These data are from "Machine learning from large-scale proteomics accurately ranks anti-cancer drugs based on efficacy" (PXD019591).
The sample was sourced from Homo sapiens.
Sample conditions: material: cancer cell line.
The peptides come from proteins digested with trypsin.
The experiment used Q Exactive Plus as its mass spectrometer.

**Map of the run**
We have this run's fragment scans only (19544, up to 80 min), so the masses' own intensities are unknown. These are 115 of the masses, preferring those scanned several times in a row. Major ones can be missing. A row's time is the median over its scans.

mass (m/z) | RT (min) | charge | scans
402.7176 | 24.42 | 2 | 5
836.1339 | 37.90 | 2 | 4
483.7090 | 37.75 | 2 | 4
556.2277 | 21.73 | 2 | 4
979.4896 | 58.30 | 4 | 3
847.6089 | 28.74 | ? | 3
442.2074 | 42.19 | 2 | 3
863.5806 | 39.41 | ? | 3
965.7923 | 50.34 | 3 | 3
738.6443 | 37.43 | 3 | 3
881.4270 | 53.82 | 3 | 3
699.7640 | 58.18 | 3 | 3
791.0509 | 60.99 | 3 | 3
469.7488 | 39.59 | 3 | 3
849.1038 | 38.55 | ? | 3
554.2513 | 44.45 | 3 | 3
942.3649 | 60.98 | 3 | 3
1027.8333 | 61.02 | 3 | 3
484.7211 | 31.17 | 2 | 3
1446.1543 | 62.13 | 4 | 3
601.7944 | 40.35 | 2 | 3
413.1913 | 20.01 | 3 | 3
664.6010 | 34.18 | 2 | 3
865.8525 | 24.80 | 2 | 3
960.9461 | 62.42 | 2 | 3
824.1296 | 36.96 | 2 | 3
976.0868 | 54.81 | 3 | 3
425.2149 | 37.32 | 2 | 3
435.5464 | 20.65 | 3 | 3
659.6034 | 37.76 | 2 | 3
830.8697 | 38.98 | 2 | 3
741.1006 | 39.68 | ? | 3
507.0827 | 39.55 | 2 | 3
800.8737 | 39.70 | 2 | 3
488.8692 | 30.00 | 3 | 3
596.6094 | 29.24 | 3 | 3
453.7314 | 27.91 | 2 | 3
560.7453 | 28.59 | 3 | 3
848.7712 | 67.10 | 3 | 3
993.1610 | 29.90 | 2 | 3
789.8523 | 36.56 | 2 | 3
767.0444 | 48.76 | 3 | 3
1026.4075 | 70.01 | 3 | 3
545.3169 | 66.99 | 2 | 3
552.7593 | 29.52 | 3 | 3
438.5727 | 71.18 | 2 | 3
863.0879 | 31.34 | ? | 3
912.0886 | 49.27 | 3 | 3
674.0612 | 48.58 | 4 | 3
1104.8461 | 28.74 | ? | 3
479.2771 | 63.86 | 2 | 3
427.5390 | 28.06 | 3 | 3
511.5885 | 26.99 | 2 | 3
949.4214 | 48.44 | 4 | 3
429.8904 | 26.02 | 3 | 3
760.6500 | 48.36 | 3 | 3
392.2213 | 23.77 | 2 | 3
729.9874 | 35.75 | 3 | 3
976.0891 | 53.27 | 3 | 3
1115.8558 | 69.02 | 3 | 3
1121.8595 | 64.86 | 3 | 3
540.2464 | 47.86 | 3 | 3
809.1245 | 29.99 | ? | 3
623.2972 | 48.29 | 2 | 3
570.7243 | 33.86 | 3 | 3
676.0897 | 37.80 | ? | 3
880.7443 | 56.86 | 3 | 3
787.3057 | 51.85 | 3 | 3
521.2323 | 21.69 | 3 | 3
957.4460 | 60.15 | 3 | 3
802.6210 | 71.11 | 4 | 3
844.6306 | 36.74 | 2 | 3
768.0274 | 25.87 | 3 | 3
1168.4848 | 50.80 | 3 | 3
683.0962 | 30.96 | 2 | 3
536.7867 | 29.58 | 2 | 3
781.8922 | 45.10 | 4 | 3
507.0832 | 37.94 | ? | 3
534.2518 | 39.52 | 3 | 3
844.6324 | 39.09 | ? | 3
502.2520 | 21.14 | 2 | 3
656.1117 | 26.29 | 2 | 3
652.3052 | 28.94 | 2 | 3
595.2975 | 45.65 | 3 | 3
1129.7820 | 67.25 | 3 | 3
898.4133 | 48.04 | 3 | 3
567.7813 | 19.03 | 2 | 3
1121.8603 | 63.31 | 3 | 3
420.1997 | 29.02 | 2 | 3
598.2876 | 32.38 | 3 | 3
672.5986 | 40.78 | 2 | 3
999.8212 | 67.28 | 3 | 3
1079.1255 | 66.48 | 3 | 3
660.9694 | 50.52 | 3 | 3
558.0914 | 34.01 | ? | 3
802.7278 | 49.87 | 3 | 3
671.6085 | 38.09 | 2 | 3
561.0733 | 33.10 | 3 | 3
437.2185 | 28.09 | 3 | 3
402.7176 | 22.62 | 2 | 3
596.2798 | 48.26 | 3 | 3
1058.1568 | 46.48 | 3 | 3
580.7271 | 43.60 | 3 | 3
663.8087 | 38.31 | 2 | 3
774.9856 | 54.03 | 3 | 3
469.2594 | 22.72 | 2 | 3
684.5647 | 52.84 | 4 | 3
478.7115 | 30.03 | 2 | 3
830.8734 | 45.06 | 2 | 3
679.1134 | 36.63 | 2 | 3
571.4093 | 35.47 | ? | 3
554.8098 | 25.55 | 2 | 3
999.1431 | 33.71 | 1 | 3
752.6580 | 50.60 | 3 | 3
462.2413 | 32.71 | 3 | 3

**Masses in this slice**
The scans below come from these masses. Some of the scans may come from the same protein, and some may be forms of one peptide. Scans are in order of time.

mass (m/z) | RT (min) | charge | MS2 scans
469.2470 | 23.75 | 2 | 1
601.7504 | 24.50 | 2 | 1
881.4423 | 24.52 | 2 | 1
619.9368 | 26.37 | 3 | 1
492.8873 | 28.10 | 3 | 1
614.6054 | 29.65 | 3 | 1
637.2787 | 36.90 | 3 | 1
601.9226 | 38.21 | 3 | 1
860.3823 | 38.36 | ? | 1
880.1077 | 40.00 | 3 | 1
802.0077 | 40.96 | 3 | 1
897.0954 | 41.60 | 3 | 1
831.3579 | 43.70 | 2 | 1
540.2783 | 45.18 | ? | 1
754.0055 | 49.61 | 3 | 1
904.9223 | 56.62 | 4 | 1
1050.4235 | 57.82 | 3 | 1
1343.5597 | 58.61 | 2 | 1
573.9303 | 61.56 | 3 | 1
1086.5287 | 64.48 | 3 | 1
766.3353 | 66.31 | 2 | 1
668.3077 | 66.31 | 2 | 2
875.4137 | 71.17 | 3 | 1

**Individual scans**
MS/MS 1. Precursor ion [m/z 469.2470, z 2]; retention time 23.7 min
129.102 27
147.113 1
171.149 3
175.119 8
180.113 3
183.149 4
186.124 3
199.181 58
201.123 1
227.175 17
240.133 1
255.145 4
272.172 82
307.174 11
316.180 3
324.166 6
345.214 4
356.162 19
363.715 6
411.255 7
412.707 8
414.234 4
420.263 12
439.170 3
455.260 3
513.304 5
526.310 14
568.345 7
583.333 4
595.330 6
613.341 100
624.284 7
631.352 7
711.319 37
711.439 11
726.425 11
Potential peptides:
- LLSGKS(ph)PR (prob. 99%)
Source protein: Treacle protein (TCOF1, Q13428)
Annotation: y1 = 175.119, internal GK = 186.124, a2 = 199.181, internal LS = 201.123, b2 = 227.175, y2-NH3 = 255.145, y2 = 272.172, y6-H3PO4^2+ = 307.174, y6^2+ = 356.162, y7-H3PO4^2+ = 363.715, y7^2+ = 412.707, prec-H3PO4^2+ = 420.263, y3 = 439.170, y5-H3PO4 = 526.310, b6-H3PO4 = 568.345, y6-H3PO4 = 613.341, y5 = 624.284, y6 = 711.319, y7-H3PO4 = 726.425

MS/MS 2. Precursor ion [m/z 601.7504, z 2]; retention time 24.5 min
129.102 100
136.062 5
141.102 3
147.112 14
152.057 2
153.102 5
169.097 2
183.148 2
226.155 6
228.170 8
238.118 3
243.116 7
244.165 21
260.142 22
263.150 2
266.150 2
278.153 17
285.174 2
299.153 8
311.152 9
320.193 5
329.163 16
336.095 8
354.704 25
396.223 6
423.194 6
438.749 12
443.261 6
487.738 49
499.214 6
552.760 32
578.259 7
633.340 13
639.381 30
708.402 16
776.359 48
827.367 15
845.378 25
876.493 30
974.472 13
Potential peptides:
- KMS(ph)PTGNEMK (prob. 99%)
Source protein: Sciellin (SCEL, O95171)
Annotation: y1-H2O = 129.102, y1 = 147.112, b2-NH3 = 243.116, b2 = 260.142, y2 = 278.153, b3-H3PO4 = 329.163, y8-H3PO4^2+ = 423.194, internal PTGNE = 499.214, prec-H3PO4^2+ = 552.760, y5 = 578.259, y7 = 776.359, b8-H3PO4 = 827.367, y8-H3PO4 = 845.378

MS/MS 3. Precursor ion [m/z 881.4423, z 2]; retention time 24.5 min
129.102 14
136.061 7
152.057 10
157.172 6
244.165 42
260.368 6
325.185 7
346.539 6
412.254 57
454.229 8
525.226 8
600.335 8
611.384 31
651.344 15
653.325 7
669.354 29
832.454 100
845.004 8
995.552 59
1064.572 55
Potential peptides:
- ALASEKS(ph)PTADAKPAPK (prob. 90%)
Source protein: Ladinin-1 (LAD1, O00515)
Annotation: y1-H2O = 129.102, y2 = 244.165, b4-H2O = 325.185, y4 = 412.254, b5-H2O = 454.229, b6 = 600.335, y6 = 611.384, b7-H3PO4 = 669.354, prec-H3PO4^2+ = 832.454, y10 = 995.552, y11-H3PO4 = 1064.572

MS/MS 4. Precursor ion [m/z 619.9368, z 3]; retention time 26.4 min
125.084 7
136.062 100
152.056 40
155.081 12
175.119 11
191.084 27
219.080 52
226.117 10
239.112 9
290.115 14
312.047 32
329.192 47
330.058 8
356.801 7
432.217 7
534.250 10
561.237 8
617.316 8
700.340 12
Potential peptides:
- M(ox)AAAGGTVS(ph)GPSSAC(cam)KPGR (prob. 35%)
- M(ox)AAAGGTVSGPS(ph)SAC(cam)KPGR (prob. 20%)
- M(ox)AAAGGTVSGPSS(ph)AC(cam)KPGR (prob. 20%)
- M(ox)AAAGGT(ph)VSGPSSAC(cam)KPGR (prob. 15%)
Source protein: E3 ubiquitin-protein ligase HECTD1 (HECTD1, Q9ULT8)
Annotation for the leading candidate: b2-CH4SO = 155.081, y1 = 175.119, a2 = 191.084, b2 = 219.080, b3-CH4SO = 226.117, b3 = 290.115, y3 = 329.192, y5 = 617.316, y15-H3PO4^2+ = 700.340

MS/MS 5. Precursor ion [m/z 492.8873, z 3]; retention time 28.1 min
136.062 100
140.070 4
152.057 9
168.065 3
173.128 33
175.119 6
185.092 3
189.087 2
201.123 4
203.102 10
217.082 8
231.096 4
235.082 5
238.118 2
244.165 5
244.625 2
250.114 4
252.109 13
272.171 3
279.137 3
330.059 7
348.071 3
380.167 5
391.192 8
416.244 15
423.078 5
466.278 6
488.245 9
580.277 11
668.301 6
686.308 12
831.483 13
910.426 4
Potential peptides:
- SINHQIES(ph)PSER (prob. 99%)
Source protein: LIM and calponin homology domains-containing protein 1 (LIMCH1, Q9UPQ0)
Annotation: a2 = 173.128, y1 = 175.119, b2 = 201.123, y4^2+ = 244.625, y5-H3PO4^2+ = 279.137, internal NHQ = 380.167, y3 = 391.192, y4 = 488.245, b5 = 580.277, y6-H3PO4 = 686.308

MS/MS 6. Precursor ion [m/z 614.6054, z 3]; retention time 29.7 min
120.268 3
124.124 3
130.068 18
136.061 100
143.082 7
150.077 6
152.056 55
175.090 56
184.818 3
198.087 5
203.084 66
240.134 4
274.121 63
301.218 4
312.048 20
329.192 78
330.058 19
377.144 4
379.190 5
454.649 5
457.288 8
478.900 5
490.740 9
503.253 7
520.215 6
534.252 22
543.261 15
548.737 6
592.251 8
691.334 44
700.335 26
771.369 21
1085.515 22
Potential peptides:
- MAAAGGTVSGPSS(ph)AC(cam)KPGR (prob. 65%)
- MAAAGGTVSGPS(ph)SAC(cam)KPGR (prob. 25%)
- MAAAGGTVS(ph)GPSSAC(cam)KPGR (prob. 10%)
Source protein: E3 ubiquitin-protein ligase HECTD1 (HECTD1, Q9ULT8)
Annotation for the leading candidate: internal AA = 143.082, a2 = 175.090, b2 = 203.084, b3 = 274.121, y3 = 329.192, y7-H3PO4^2+ = 379.190, y4 = 457.288, y11-H3PO4^2+ = 543.261, y10^2+ = 548.737, y11^2+ = 592.251, y15-H3PO4^2+ = 700.335, y17-H3PO4^2+ = 771.369, y11-H3PO4 = 1085.515

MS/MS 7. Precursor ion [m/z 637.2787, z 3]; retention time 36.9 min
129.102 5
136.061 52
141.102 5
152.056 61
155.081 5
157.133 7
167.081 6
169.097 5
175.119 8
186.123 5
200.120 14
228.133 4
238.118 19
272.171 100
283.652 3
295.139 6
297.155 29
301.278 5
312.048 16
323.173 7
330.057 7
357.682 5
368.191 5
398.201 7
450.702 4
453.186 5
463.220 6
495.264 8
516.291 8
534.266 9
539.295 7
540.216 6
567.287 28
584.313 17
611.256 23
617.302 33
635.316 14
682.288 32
Potential peptides:
- S(ph)PAGPAATPAQAQAAST(ph)PR (prob. 90%)
Source protein: Treacle protein (TCOF1, Q13428)
Annotation: internal PA-CO = 141.102, internal GP = 155.081, b2-H3PO4 = 167.081, internal PA = 169.097, y1 = 175.119, b3-H3PO4 = 238.118, y2 = 272.171, b4-H3PO4 = 295.139, internal PAQ = 297.155, internal PAGP = 323.173, internal PAQA = 368.191, internal TPAQ = 398.201, y3 = 453.186, b7-H3PO4 = 534.266, y4 = 540.216, internal PAQAQA = 567.287, y6-H3PO4 = 584.313, y5 = 611.256, b8-H3PO4 = 635.316, y6 = 682.288

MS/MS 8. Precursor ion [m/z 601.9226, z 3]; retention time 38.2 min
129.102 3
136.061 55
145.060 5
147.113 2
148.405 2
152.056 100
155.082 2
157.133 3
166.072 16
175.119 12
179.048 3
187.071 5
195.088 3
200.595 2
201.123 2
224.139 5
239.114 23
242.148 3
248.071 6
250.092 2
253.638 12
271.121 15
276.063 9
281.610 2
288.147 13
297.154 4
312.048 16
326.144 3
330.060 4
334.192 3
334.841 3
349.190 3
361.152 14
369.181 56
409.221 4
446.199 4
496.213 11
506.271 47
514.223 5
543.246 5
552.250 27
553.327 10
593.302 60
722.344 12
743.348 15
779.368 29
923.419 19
Potential peptides:
- THSTSSS(ph)LGSGESPFSR (prob. 60%)
- THSTSS(ph)SLGSGESPFSR (prob. 30%)
Source protein: Protein NDRG3 (NDRG3, Q9UGV2)
Annotation for the leading candidate: y1 = 175.119, b2 = 239.114, y4^2+ = 253.638, y5-H2O^2+ = 288.147, y5^2+ = 297.154, b3 = 326.144, y3 = 409.221, b5-H2O = 496.213, y4 = 506.271, b5 = 514.223, y5 = 593.302, y6 = 722.344, y7 = 779.368, y9 = 923.419

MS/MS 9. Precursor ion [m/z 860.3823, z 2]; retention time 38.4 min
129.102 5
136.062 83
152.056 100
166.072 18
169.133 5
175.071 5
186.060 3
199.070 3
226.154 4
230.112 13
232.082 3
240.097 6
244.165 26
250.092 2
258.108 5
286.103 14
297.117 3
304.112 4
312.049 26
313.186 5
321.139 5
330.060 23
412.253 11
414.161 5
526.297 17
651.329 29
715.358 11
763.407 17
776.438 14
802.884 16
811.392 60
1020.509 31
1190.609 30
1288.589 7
Potential peptides:
- SSEQGLDEHINVS(ph)PK (prob. 99%)
Source protein: Sciellin (SCEL, O95171)
Annotation: y1-H2O = 129.102, b2 = 175.071, y2-H2O = 226.154, y2 = 244.165, b3-H2O = 286.103, b3 = 304.112, y3-H3PO4 = 313.186, y4-H3PO4 = 412.253, b4-H2O = 414.161, y5-H3PO4 = 526.297, y7-H3PO4 = 776.438, prec-H3PO4^2+ = 811.392, y9-H3PO4 = 1020.509, y11-H3PO4 = 1190.609, y11 = 1288.589

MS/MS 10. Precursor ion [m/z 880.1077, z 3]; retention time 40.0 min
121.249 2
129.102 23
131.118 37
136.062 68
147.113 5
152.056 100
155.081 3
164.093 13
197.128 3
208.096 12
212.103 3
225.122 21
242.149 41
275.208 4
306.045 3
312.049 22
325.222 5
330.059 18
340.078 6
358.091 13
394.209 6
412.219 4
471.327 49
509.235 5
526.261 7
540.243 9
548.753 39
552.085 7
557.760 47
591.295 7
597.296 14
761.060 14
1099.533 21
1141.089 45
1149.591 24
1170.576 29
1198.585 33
Potential peptides:
- LQPGGSLNANTSNTIASTSATT(ph)PVKK (prob. 30%)
- LQPGGSLNANTSNTIASTS(ph)ATTPVKK (prob. 15%)
- LQPGGSLNANTSNTIASTSAT(ph)TPVKK (prob. 5%)
- LQPGGSLNANTSNTIAST(ph)SATTPVKK (prob. 5%)
Source protein: Sciellin (SCEL, O95171), if the peptide is right
Annotation for the leading candidate: y1-H2O = 129.102, y1 = 147.113, internal PGG = 212.103, b2-NH3 = 225.122, b2 = 242.149, y2 = 275.208, internal PVK = 325.222, internal PGGSL = 412.219, y4 = 471.327, internal PGGSLN = 526.261, y10 = 1099.533, y11 = 1170.576

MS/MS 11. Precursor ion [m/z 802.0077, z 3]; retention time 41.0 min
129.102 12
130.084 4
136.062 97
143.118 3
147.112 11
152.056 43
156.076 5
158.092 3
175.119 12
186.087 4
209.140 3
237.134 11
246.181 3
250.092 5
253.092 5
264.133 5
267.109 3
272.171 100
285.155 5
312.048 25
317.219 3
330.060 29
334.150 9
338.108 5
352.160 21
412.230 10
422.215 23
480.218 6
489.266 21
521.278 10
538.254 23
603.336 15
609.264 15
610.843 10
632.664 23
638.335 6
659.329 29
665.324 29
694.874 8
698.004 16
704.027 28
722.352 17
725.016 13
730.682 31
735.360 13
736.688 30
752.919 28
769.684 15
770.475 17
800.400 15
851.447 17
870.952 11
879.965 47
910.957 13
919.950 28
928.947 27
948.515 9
Potential peptides:
- VDHGAEIITQS(ph)PGRSS(ph)VAS(ph)PR (prob. 35%)
- VDHGAEIITQS(ph)PGRS(ph)SVAS(ph)PR (prob. 35%)
- VDHGAEIITQS(ph)PGRS(ph)S(ph)VASPR (prob. 5%)
Source protein: Microtubule-associated protein 2 (MAP2, P11137), if the peptide is right
Annotation for the leading candidate: y1-NH3 = 158.092, y1 = 175.119, y2 = 272.171, b3-H2O = 334.150, internal S(ph)VA = 338.108, b3 = 352.160, y4-H3PO4 = 412.230, b5 = 480.218, y10-H3PO4^2+ = 538.254, b6 = 609.264, b7 = 722.352

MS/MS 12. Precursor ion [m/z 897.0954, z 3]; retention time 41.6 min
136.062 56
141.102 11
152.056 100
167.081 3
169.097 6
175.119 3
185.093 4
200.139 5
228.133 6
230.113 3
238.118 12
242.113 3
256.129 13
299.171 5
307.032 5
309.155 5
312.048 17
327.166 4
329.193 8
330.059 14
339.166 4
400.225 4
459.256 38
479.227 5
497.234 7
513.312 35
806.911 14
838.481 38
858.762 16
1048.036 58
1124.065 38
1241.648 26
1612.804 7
Potential peptides:
- APSATS(ph)PSGQLPHHSSTQPLDLAPGR (prob. 85%)
Source protein: Ataxin-1-like (ATXN1L, P0C7T5)
Annotation: a2 = 141.102, internal PS-H2O = 167.081, b2 = 169.097, y1 = 175.119, internal PS = 185.093, a3 = 228.133, internal TQ = 230.113, b3-H2O = 238.118, internal PSG = 242.113, b3 = 256.129, a4 = 299.171, b4-H2O = 309.155, b4 = 327.166, y3 = 329.193, y4 = 400.225, b6-H3PO4 = 497.234, y5 = 513.312, y15^2+ = 806.911, y8 = 838.481, y20^2+ = 1048.036, y12 = 1241.648, y15 = 1612.804

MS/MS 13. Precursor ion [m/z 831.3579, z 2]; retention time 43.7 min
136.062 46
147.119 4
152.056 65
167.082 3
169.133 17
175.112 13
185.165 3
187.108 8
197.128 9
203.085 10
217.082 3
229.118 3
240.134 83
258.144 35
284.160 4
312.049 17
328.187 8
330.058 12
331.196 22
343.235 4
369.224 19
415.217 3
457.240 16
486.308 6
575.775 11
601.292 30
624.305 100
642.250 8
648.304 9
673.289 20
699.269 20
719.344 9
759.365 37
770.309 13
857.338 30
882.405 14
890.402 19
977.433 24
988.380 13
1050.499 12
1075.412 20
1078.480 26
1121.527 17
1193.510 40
Potential peptides:
- ASVLDTSMSAGSGS(ph)PSK (prob. 95%)
Source protein: LIM and calponin homology domains-containing protein 1 (LIMCH1, Q9UPQ0)
Annotation: internal SV = 187.108, internal DT = 217.082, internal LD = 229.118, b3-H2O = 240.134, b3 = 258.144, internal VLD = 328.187, y3 = 331.196, internal SVLD = 415.217, y5-H3PO4 = 457.240, y7-H3PO4 = 601.292, y6 = 642.250, y7 = 699.269, y9-H3PO4 = 759.365, y8 = 770.309, y9 = 857.338, y10-H3PO4 = 890.402, y11-H3PO4 = 977.433, y10 = 988.380, y11 = 1075.412, y12-H3PO4 = 1078.480, y13-H3PO4 = 1193.510

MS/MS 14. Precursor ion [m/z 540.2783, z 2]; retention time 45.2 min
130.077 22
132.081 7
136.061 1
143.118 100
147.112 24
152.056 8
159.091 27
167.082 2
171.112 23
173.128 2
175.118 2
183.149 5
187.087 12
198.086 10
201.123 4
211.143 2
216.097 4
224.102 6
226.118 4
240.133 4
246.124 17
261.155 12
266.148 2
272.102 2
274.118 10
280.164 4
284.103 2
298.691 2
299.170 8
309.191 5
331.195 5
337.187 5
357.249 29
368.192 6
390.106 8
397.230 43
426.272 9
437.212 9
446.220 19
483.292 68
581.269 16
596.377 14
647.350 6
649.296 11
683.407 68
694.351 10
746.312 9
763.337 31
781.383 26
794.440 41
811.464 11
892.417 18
Potential peptides:
- GIQSLGS(ph)PIK (prob. 99%)
Source protein: Sciellin (SCEL, O95171)
Annotation: a2 = 143.118, y1 = 147.112, b2 = 171.112, internal SL-CO = 173.128, internal PI-CO = 183.149, internal QS-H2O = 198.086, internal SL = 201.123, internal PI = 211.143, internal QS = 216.097, y6-H3PO4^2+ = 298.691, b3 = 299.170, y3 = 357.249, b4-H2O = 368.192, y4-H3PO4 = 426.272, y8-H2O^2+ = 446.220, y5-H3PO4 = 483.292, y5 = 581.269, y6-H3PO4 = 596.377, y7-H3PO4 = 683.407, y6 = 694.351, y7 = 781.383, y8-H3PO4 = 811.464, y8-NH3 = 892.417

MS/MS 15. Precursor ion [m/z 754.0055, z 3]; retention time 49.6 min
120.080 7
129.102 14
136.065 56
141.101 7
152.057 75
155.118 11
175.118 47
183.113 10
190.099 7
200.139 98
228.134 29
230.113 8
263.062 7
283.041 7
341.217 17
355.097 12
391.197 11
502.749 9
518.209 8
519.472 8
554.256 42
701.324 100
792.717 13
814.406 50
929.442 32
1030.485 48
Potential peptides:
- NLIQHNNS(ph)TQTDIFYTDR (prob. 70%)
- NLIQHNNST(ph)QTDIFYTDR (prob. 25%)
Source protein: Disks large homolog 5 (DLG5, Q8TDM6)
Annotation for the leading candidate: imm. F = 120.080, y1 = 175.118, a2 = 200.139, b2 = 228.134, internal TQ = 230.113, b3 = 341.217, y3 = 391.197, b9-H3PO4^2+ = 502.749, y4 = 554.256, y5 = 701.324, y6 = 814.406, y7 = 929.442, y8 = 1030.485

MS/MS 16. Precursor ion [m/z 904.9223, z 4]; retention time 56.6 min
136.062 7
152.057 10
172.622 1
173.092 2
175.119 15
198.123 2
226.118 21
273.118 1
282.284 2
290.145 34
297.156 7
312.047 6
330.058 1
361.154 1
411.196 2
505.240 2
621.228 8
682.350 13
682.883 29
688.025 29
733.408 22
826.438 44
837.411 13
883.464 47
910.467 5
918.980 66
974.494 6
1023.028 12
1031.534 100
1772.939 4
Potential peptides:
- TAST(ph)PT(ph)PPQTGGGLEPQANGETPQVAVIVRPDDR (prob. 35%)
- TAS(ph)T(ph)PTPPQTGGGLEPQANGETPQVAVIVRPDDR (prob. 20%)
- TAS(ph)TPT(ph)PPQTGGGLEPQANGETPQVAVIVRPDDR (prob. 20%)
- TAST(ph)PTPPQT(ph)GGGLEPQANGETPQVAVIVRPDDR (prob. 5%)
Source protein: Eukaryotic translation initiation factor 4 gamma 1 (EIF4G1, Q04637)
Annotation for the leading candidate: b2 = 173.092, y1 = 175.119, internal PQ-CO = 198.123, internal PQ = 226.118, y2-NH3 = 273.118, y2 = 290.145, internal PQA = 297.156, internal PQAN = 411.196, b6-H3PO4 = 621.228, y12^2+ = 682.883, y19^3+ = 688.025, y13^2+ = 733.408, y15^2+ = 826.438, y16^2+ = 883.464, y17-NH3^2+ = 910.467, y17^2+ = 918.980, y18-NH3^2+ = 974.494, y19-NH3^2+ = 1023.028, y19^2+ = 1031.534

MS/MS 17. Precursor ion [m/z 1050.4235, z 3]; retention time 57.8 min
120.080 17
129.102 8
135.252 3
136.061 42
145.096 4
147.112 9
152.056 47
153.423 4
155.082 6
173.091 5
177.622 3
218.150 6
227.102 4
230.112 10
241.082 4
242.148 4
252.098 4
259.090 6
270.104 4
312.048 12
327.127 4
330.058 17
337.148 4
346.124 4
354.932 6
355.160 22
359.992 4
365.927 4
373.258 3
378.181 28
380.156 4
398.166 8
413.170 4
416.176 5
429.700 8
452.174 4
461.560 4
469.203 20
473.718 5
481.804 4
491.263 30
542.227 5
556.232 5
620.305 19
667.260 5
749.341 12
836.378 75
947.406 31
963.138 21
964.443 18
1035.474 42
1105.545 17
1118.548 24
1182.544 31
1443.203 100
Potential peptides:
- EGTQASEGYFSQS(ph)QEEEFAQSEELC(cam)AK (prob. 25%)
- EGTQASEGYFS(ph)QSQEEEFAQSEELC(cam)AK (prob. 25%)
- EGTQAS(ph)EGYFSQSQEEEFAQSEELC(cam)AK (prob. 25%)
- EGTQASEGY(ph)FSQSQEEEFAQSEELC(cam)AK (prob. 15%)
Source protein: Drebrin (DBN1, Q16643)
Annotation for the leading candidate: imm. F = 120.080, y1-H2O = 129.102, y1 = 147.112, y2 = 218.150, internal TQ = 230.112, internal EE-H2O = 241.082, internal EE = 259.090, b3-H2O = 270.104, internal SEE = 346.124, y3 = 378.181, b4-H2O = 398.166, b4 = 416.176, b5-H2O = 469.203, y8-H2O^2+ = 473.718, y4 = 491.263, b6-H2O = 556.232, y5 = 620.305, y6 = 749.341, y7 = 836.378, y8-NH3 = 947.406, y8 = 964.443, y9 = 1035.474, y10 = 1182.544

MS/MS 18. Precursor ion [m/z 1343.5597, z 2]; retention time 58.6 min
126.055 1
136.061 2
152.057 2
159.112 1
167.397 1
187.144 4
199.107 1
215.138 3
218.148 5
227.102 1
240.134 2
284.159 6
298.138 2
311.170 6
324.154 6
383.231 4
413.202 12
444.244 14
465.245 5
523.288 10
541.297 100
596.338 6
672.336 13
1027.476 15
Potential peptides:
- TLS(ph)VAAAFNEDEDSEPEEMPPEAK (prob. 65%)
- TLSVAAAFNEDEDS(ph)EPEEMPPEAK (prob. 20%)
Source protein: PEST proteolytic signal-containing nuclear protein (PCNP, Q8WW12)
Annotation for the leading candidate: a2 = 187.144, internal EP-CO = 199.107, b2 = 215.138, y2 = 218.148, internal EP = 227.102, b3-H3PO4 = 284.159, internal PEA = 298.138, internal PPE = 324.154, b4-H3PO4 = 383.231, y4 = 444.244, y5-H2O = 523.288, y5 = 541.297, b7-H3PO4 = 596.338, y6 = 672.336, y9 = 1027.476

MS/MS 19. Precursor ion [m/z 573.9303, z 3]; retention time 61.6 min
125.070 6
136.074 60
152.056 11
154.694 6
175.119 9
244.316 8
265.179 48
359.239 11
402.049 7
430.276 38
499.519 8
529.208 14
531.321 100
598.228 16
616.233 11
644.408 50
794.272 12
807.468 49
Potential peptides:
- AS(ph)GEMASAQYITAALR (prob. 85%)
- ASGEMAS(ph)AQYITAALR (prob. 15%)
Source protein: Ubiquitin carboxyl-terminal hydrolase 14 (USP14, P54578)
Annotation for the leading candidate: imm. Y = 136.074, y1 = 175.119, y3 = 359.239, y4 = 430.276, b6-H3PO4 = 529.208, y5 = 531.321, b7-H3PO4 = 616.233, y6 = 644.408, y7 = 807.468

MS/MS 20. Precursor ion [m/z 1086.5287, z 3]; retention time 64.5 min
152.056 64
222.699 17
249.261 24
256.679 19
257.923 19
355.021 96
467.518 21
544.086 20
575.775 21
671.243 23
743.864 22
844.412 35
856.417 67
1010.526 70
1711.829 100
Potential peptides:
- IS(ph)PEQVDTSSLPLVPQHSFASLPLNESER (prob. 30%)
- ISPEQVDTSS(ph)LPLVPQHSFASLPLNESER (prob. 15%)
- ISPEQVDTS(ph)SLPLVPQHSFASLPLNESER (prob. 5%)
Source protein: Centrosomal protein of 295 kDa (CEP295, Q9C0D2), if the peptide is right
Annotation for the leading candidate: y13^2+ = 743.864, y7 = 844.412, y15^2+ = 856.417, y15 = 1711.829

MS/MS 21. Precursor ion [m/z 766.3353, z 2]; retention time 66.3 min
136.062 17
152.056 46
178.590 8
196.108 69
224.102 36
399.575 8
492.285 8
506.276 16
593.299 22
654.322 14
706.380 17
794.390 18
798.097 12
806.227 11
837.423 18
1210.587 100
Potential peptides:
- GS(ph)PPFEMLSPSFR (prob. 99%)
Source protein: Retinoic acid receptor gamma (RARG, P13631)
Annotation: b3-H3PO4 = 224.102, y5 = 593.299, y11^2+ = 654.322, y6 = 706.380, y7 = 837.423, y10 = 1210.587

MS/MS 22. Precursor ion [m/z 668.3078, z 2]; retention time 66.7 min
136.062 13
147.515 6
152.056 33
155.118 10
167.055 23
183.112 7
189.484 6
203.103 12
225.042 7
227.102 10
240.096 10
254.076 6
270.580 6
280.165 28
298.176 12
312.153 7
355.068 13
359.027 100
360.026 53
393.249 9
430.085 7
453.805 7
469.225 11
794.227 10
Potential peptides:
- SLPLSPELES(ph)SP (prob. 25%)
- SLPLS(ph)PELESSP (prob. 20%)
- SLPLSPELESS(ph)P (prob. 10%)
- S(ph)LPLSPELESSP (prob. 5%)
Source protein: Serine/threonine-protein kinase MRCK gamma (CDC42BPG, Q6DT37), if the peptide is right
Annotation for the leading candidate: b2-H2O = 183.112, y2 = 203.103, b3-H2O = 280.165, b3 = 298.176, b4-H2O = 393.249

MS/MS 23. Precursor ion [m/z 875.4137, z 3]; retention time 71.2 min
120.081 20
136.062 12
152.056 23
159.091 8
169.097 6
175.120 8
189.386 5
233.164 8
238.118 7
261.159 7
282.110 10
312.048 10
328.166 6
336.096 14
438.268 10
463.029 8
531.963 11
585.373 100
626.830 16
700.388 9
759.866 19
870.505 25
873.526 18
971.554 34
Potential peptides:
- FLQTEDSWVPAS(ph)PDTGLDPLTVR (prob. 90%)
Source protein: Ribonuclease P protein subunit p25-like protein (RPP25L, Q8N5L8)
Annotation: imm. F = 120.081, imm. W = 159.091, internal PA = 169.097, y1 = 175.120, a2 = 233.164, b2 = 261.159, internal PAS(ph) = 336.096, y5 = 585.373, y12-H3PO4^2+ = 626.830, y14^2+ = 759.866, y8 = 870.505, y9 = 971.554

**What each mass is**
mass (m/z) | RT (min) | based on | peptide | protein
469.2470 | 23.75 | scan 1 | LLSGKS(ph)PR | TCOF1
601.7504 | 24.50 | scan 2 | KMS(ph)PTGNEMK | SCEL
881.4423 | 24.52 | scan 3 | ALASEKS(ph)PTADAKPAPK | LAD1
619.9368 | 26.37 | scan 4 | M(ox)AAAGGTVS(ph)GPSSAC(cam)KPGR (site uncertain) | HECTD1
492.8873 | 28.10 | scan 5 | SINHQIES(ph)PSER | LIMCH1
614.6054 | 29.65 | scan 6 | MAAAGGTVSGPSS(ph)AC(cam)KPGR (site uncertain) | HECTD1
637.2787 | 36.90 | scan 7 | S(ph)PAGPAATPAQAQAAST(ph)PR | TCOF1
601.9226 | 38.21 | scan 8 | THSTSSS(ph)LGSGESPFSR (site uncertain) | NDRG3
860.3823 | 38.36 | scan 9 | SSEQGLDEHINVS(ph)PK | SCEL
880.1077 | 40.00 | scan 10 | LQPGGSLNANTSNTIASTSATT(ph)PVKK (only a guess) | SCEL, if the peptide is right
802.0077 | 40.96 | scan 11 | VDHGAEIITQS(ph)PGRSS(ph)VAS(ph)PR (only a guess) | MAP2, if the peptide is right
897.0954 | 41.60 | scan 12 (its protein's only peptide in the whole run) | APSATS(ph)PSGQLPHHSSTQPLDLAPGR | ATXN1L (rests on one peptide)
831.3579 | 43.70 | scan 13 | ASVLDTSMSAGSGS(ph)PSK | LIMCH1
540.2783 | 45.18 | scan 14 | GIQSLGS(ph)PIK | SCEL
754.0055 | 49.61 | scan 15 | NLIQHNNS(ph)TQTDIFYTDR (site uncertain) | DLG5
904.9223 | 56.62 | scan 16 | TAST(ph)PT(ph)PPQTGGGLEPQANGETPQVAVIVRPDDR (site uncertain) | EIF4G1
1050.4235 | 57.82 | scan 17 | EGTQASEGYFSQS(ph)QEEEFAQSEELC(cam)AK (site uncertain) | DBN1
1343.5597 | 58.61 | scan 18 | TLS(ph)VAAAFNEDEDSEPEEMPPEAK (site uncertain) | PCNP
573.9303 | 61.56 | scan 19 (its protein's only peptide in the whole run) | AS(ph)GEMASAQYITAALR (site uncertain) | USP14 (rests on one peptide)
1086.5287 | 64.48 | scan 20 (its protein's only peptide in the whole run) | IS(ph)PEQVDTSSLPLVPQHSFASLPLNESER (only a guess) | CEP295, if the peptide is right (rests on one peptide)
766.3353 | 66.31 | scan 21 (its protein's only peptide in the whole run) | GS(ph)PPFEMLSPSFR | RARG (rests on one peptide)
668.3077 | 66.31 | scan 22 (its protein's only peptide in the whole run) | SLPLSPELES(ph)SP (only a guess) | CDC42BPG, if the peptide is right (rests on one peptide)
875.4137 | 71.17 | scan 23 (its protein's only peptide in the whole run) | FLQTEDSWVPAS(ph)PDTGLDPLTVR | RPP25L (rests on one peptide)

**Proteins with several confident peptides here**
- Scans 1 and 7: 2 peptides of Treacle protein (TCOF1, Q13428). These scans cover residues 151-158 and 967-985 of its 1488 residues.
- Scans 2, 9 and 14: 3 peptides of Sciellin (SCEL, O95171). These scans cover residues 8-17, 306-315 and 463-477 of its 688 residues. Scan 10 may belong here too.
- Scans 5 and 13: 2 peptides of LIM and calponin homology domains-containing protein 1 (LIMCH1, Q9UPQ0). These scans cover residues 510-526 and 966-977 of its 1083 residues.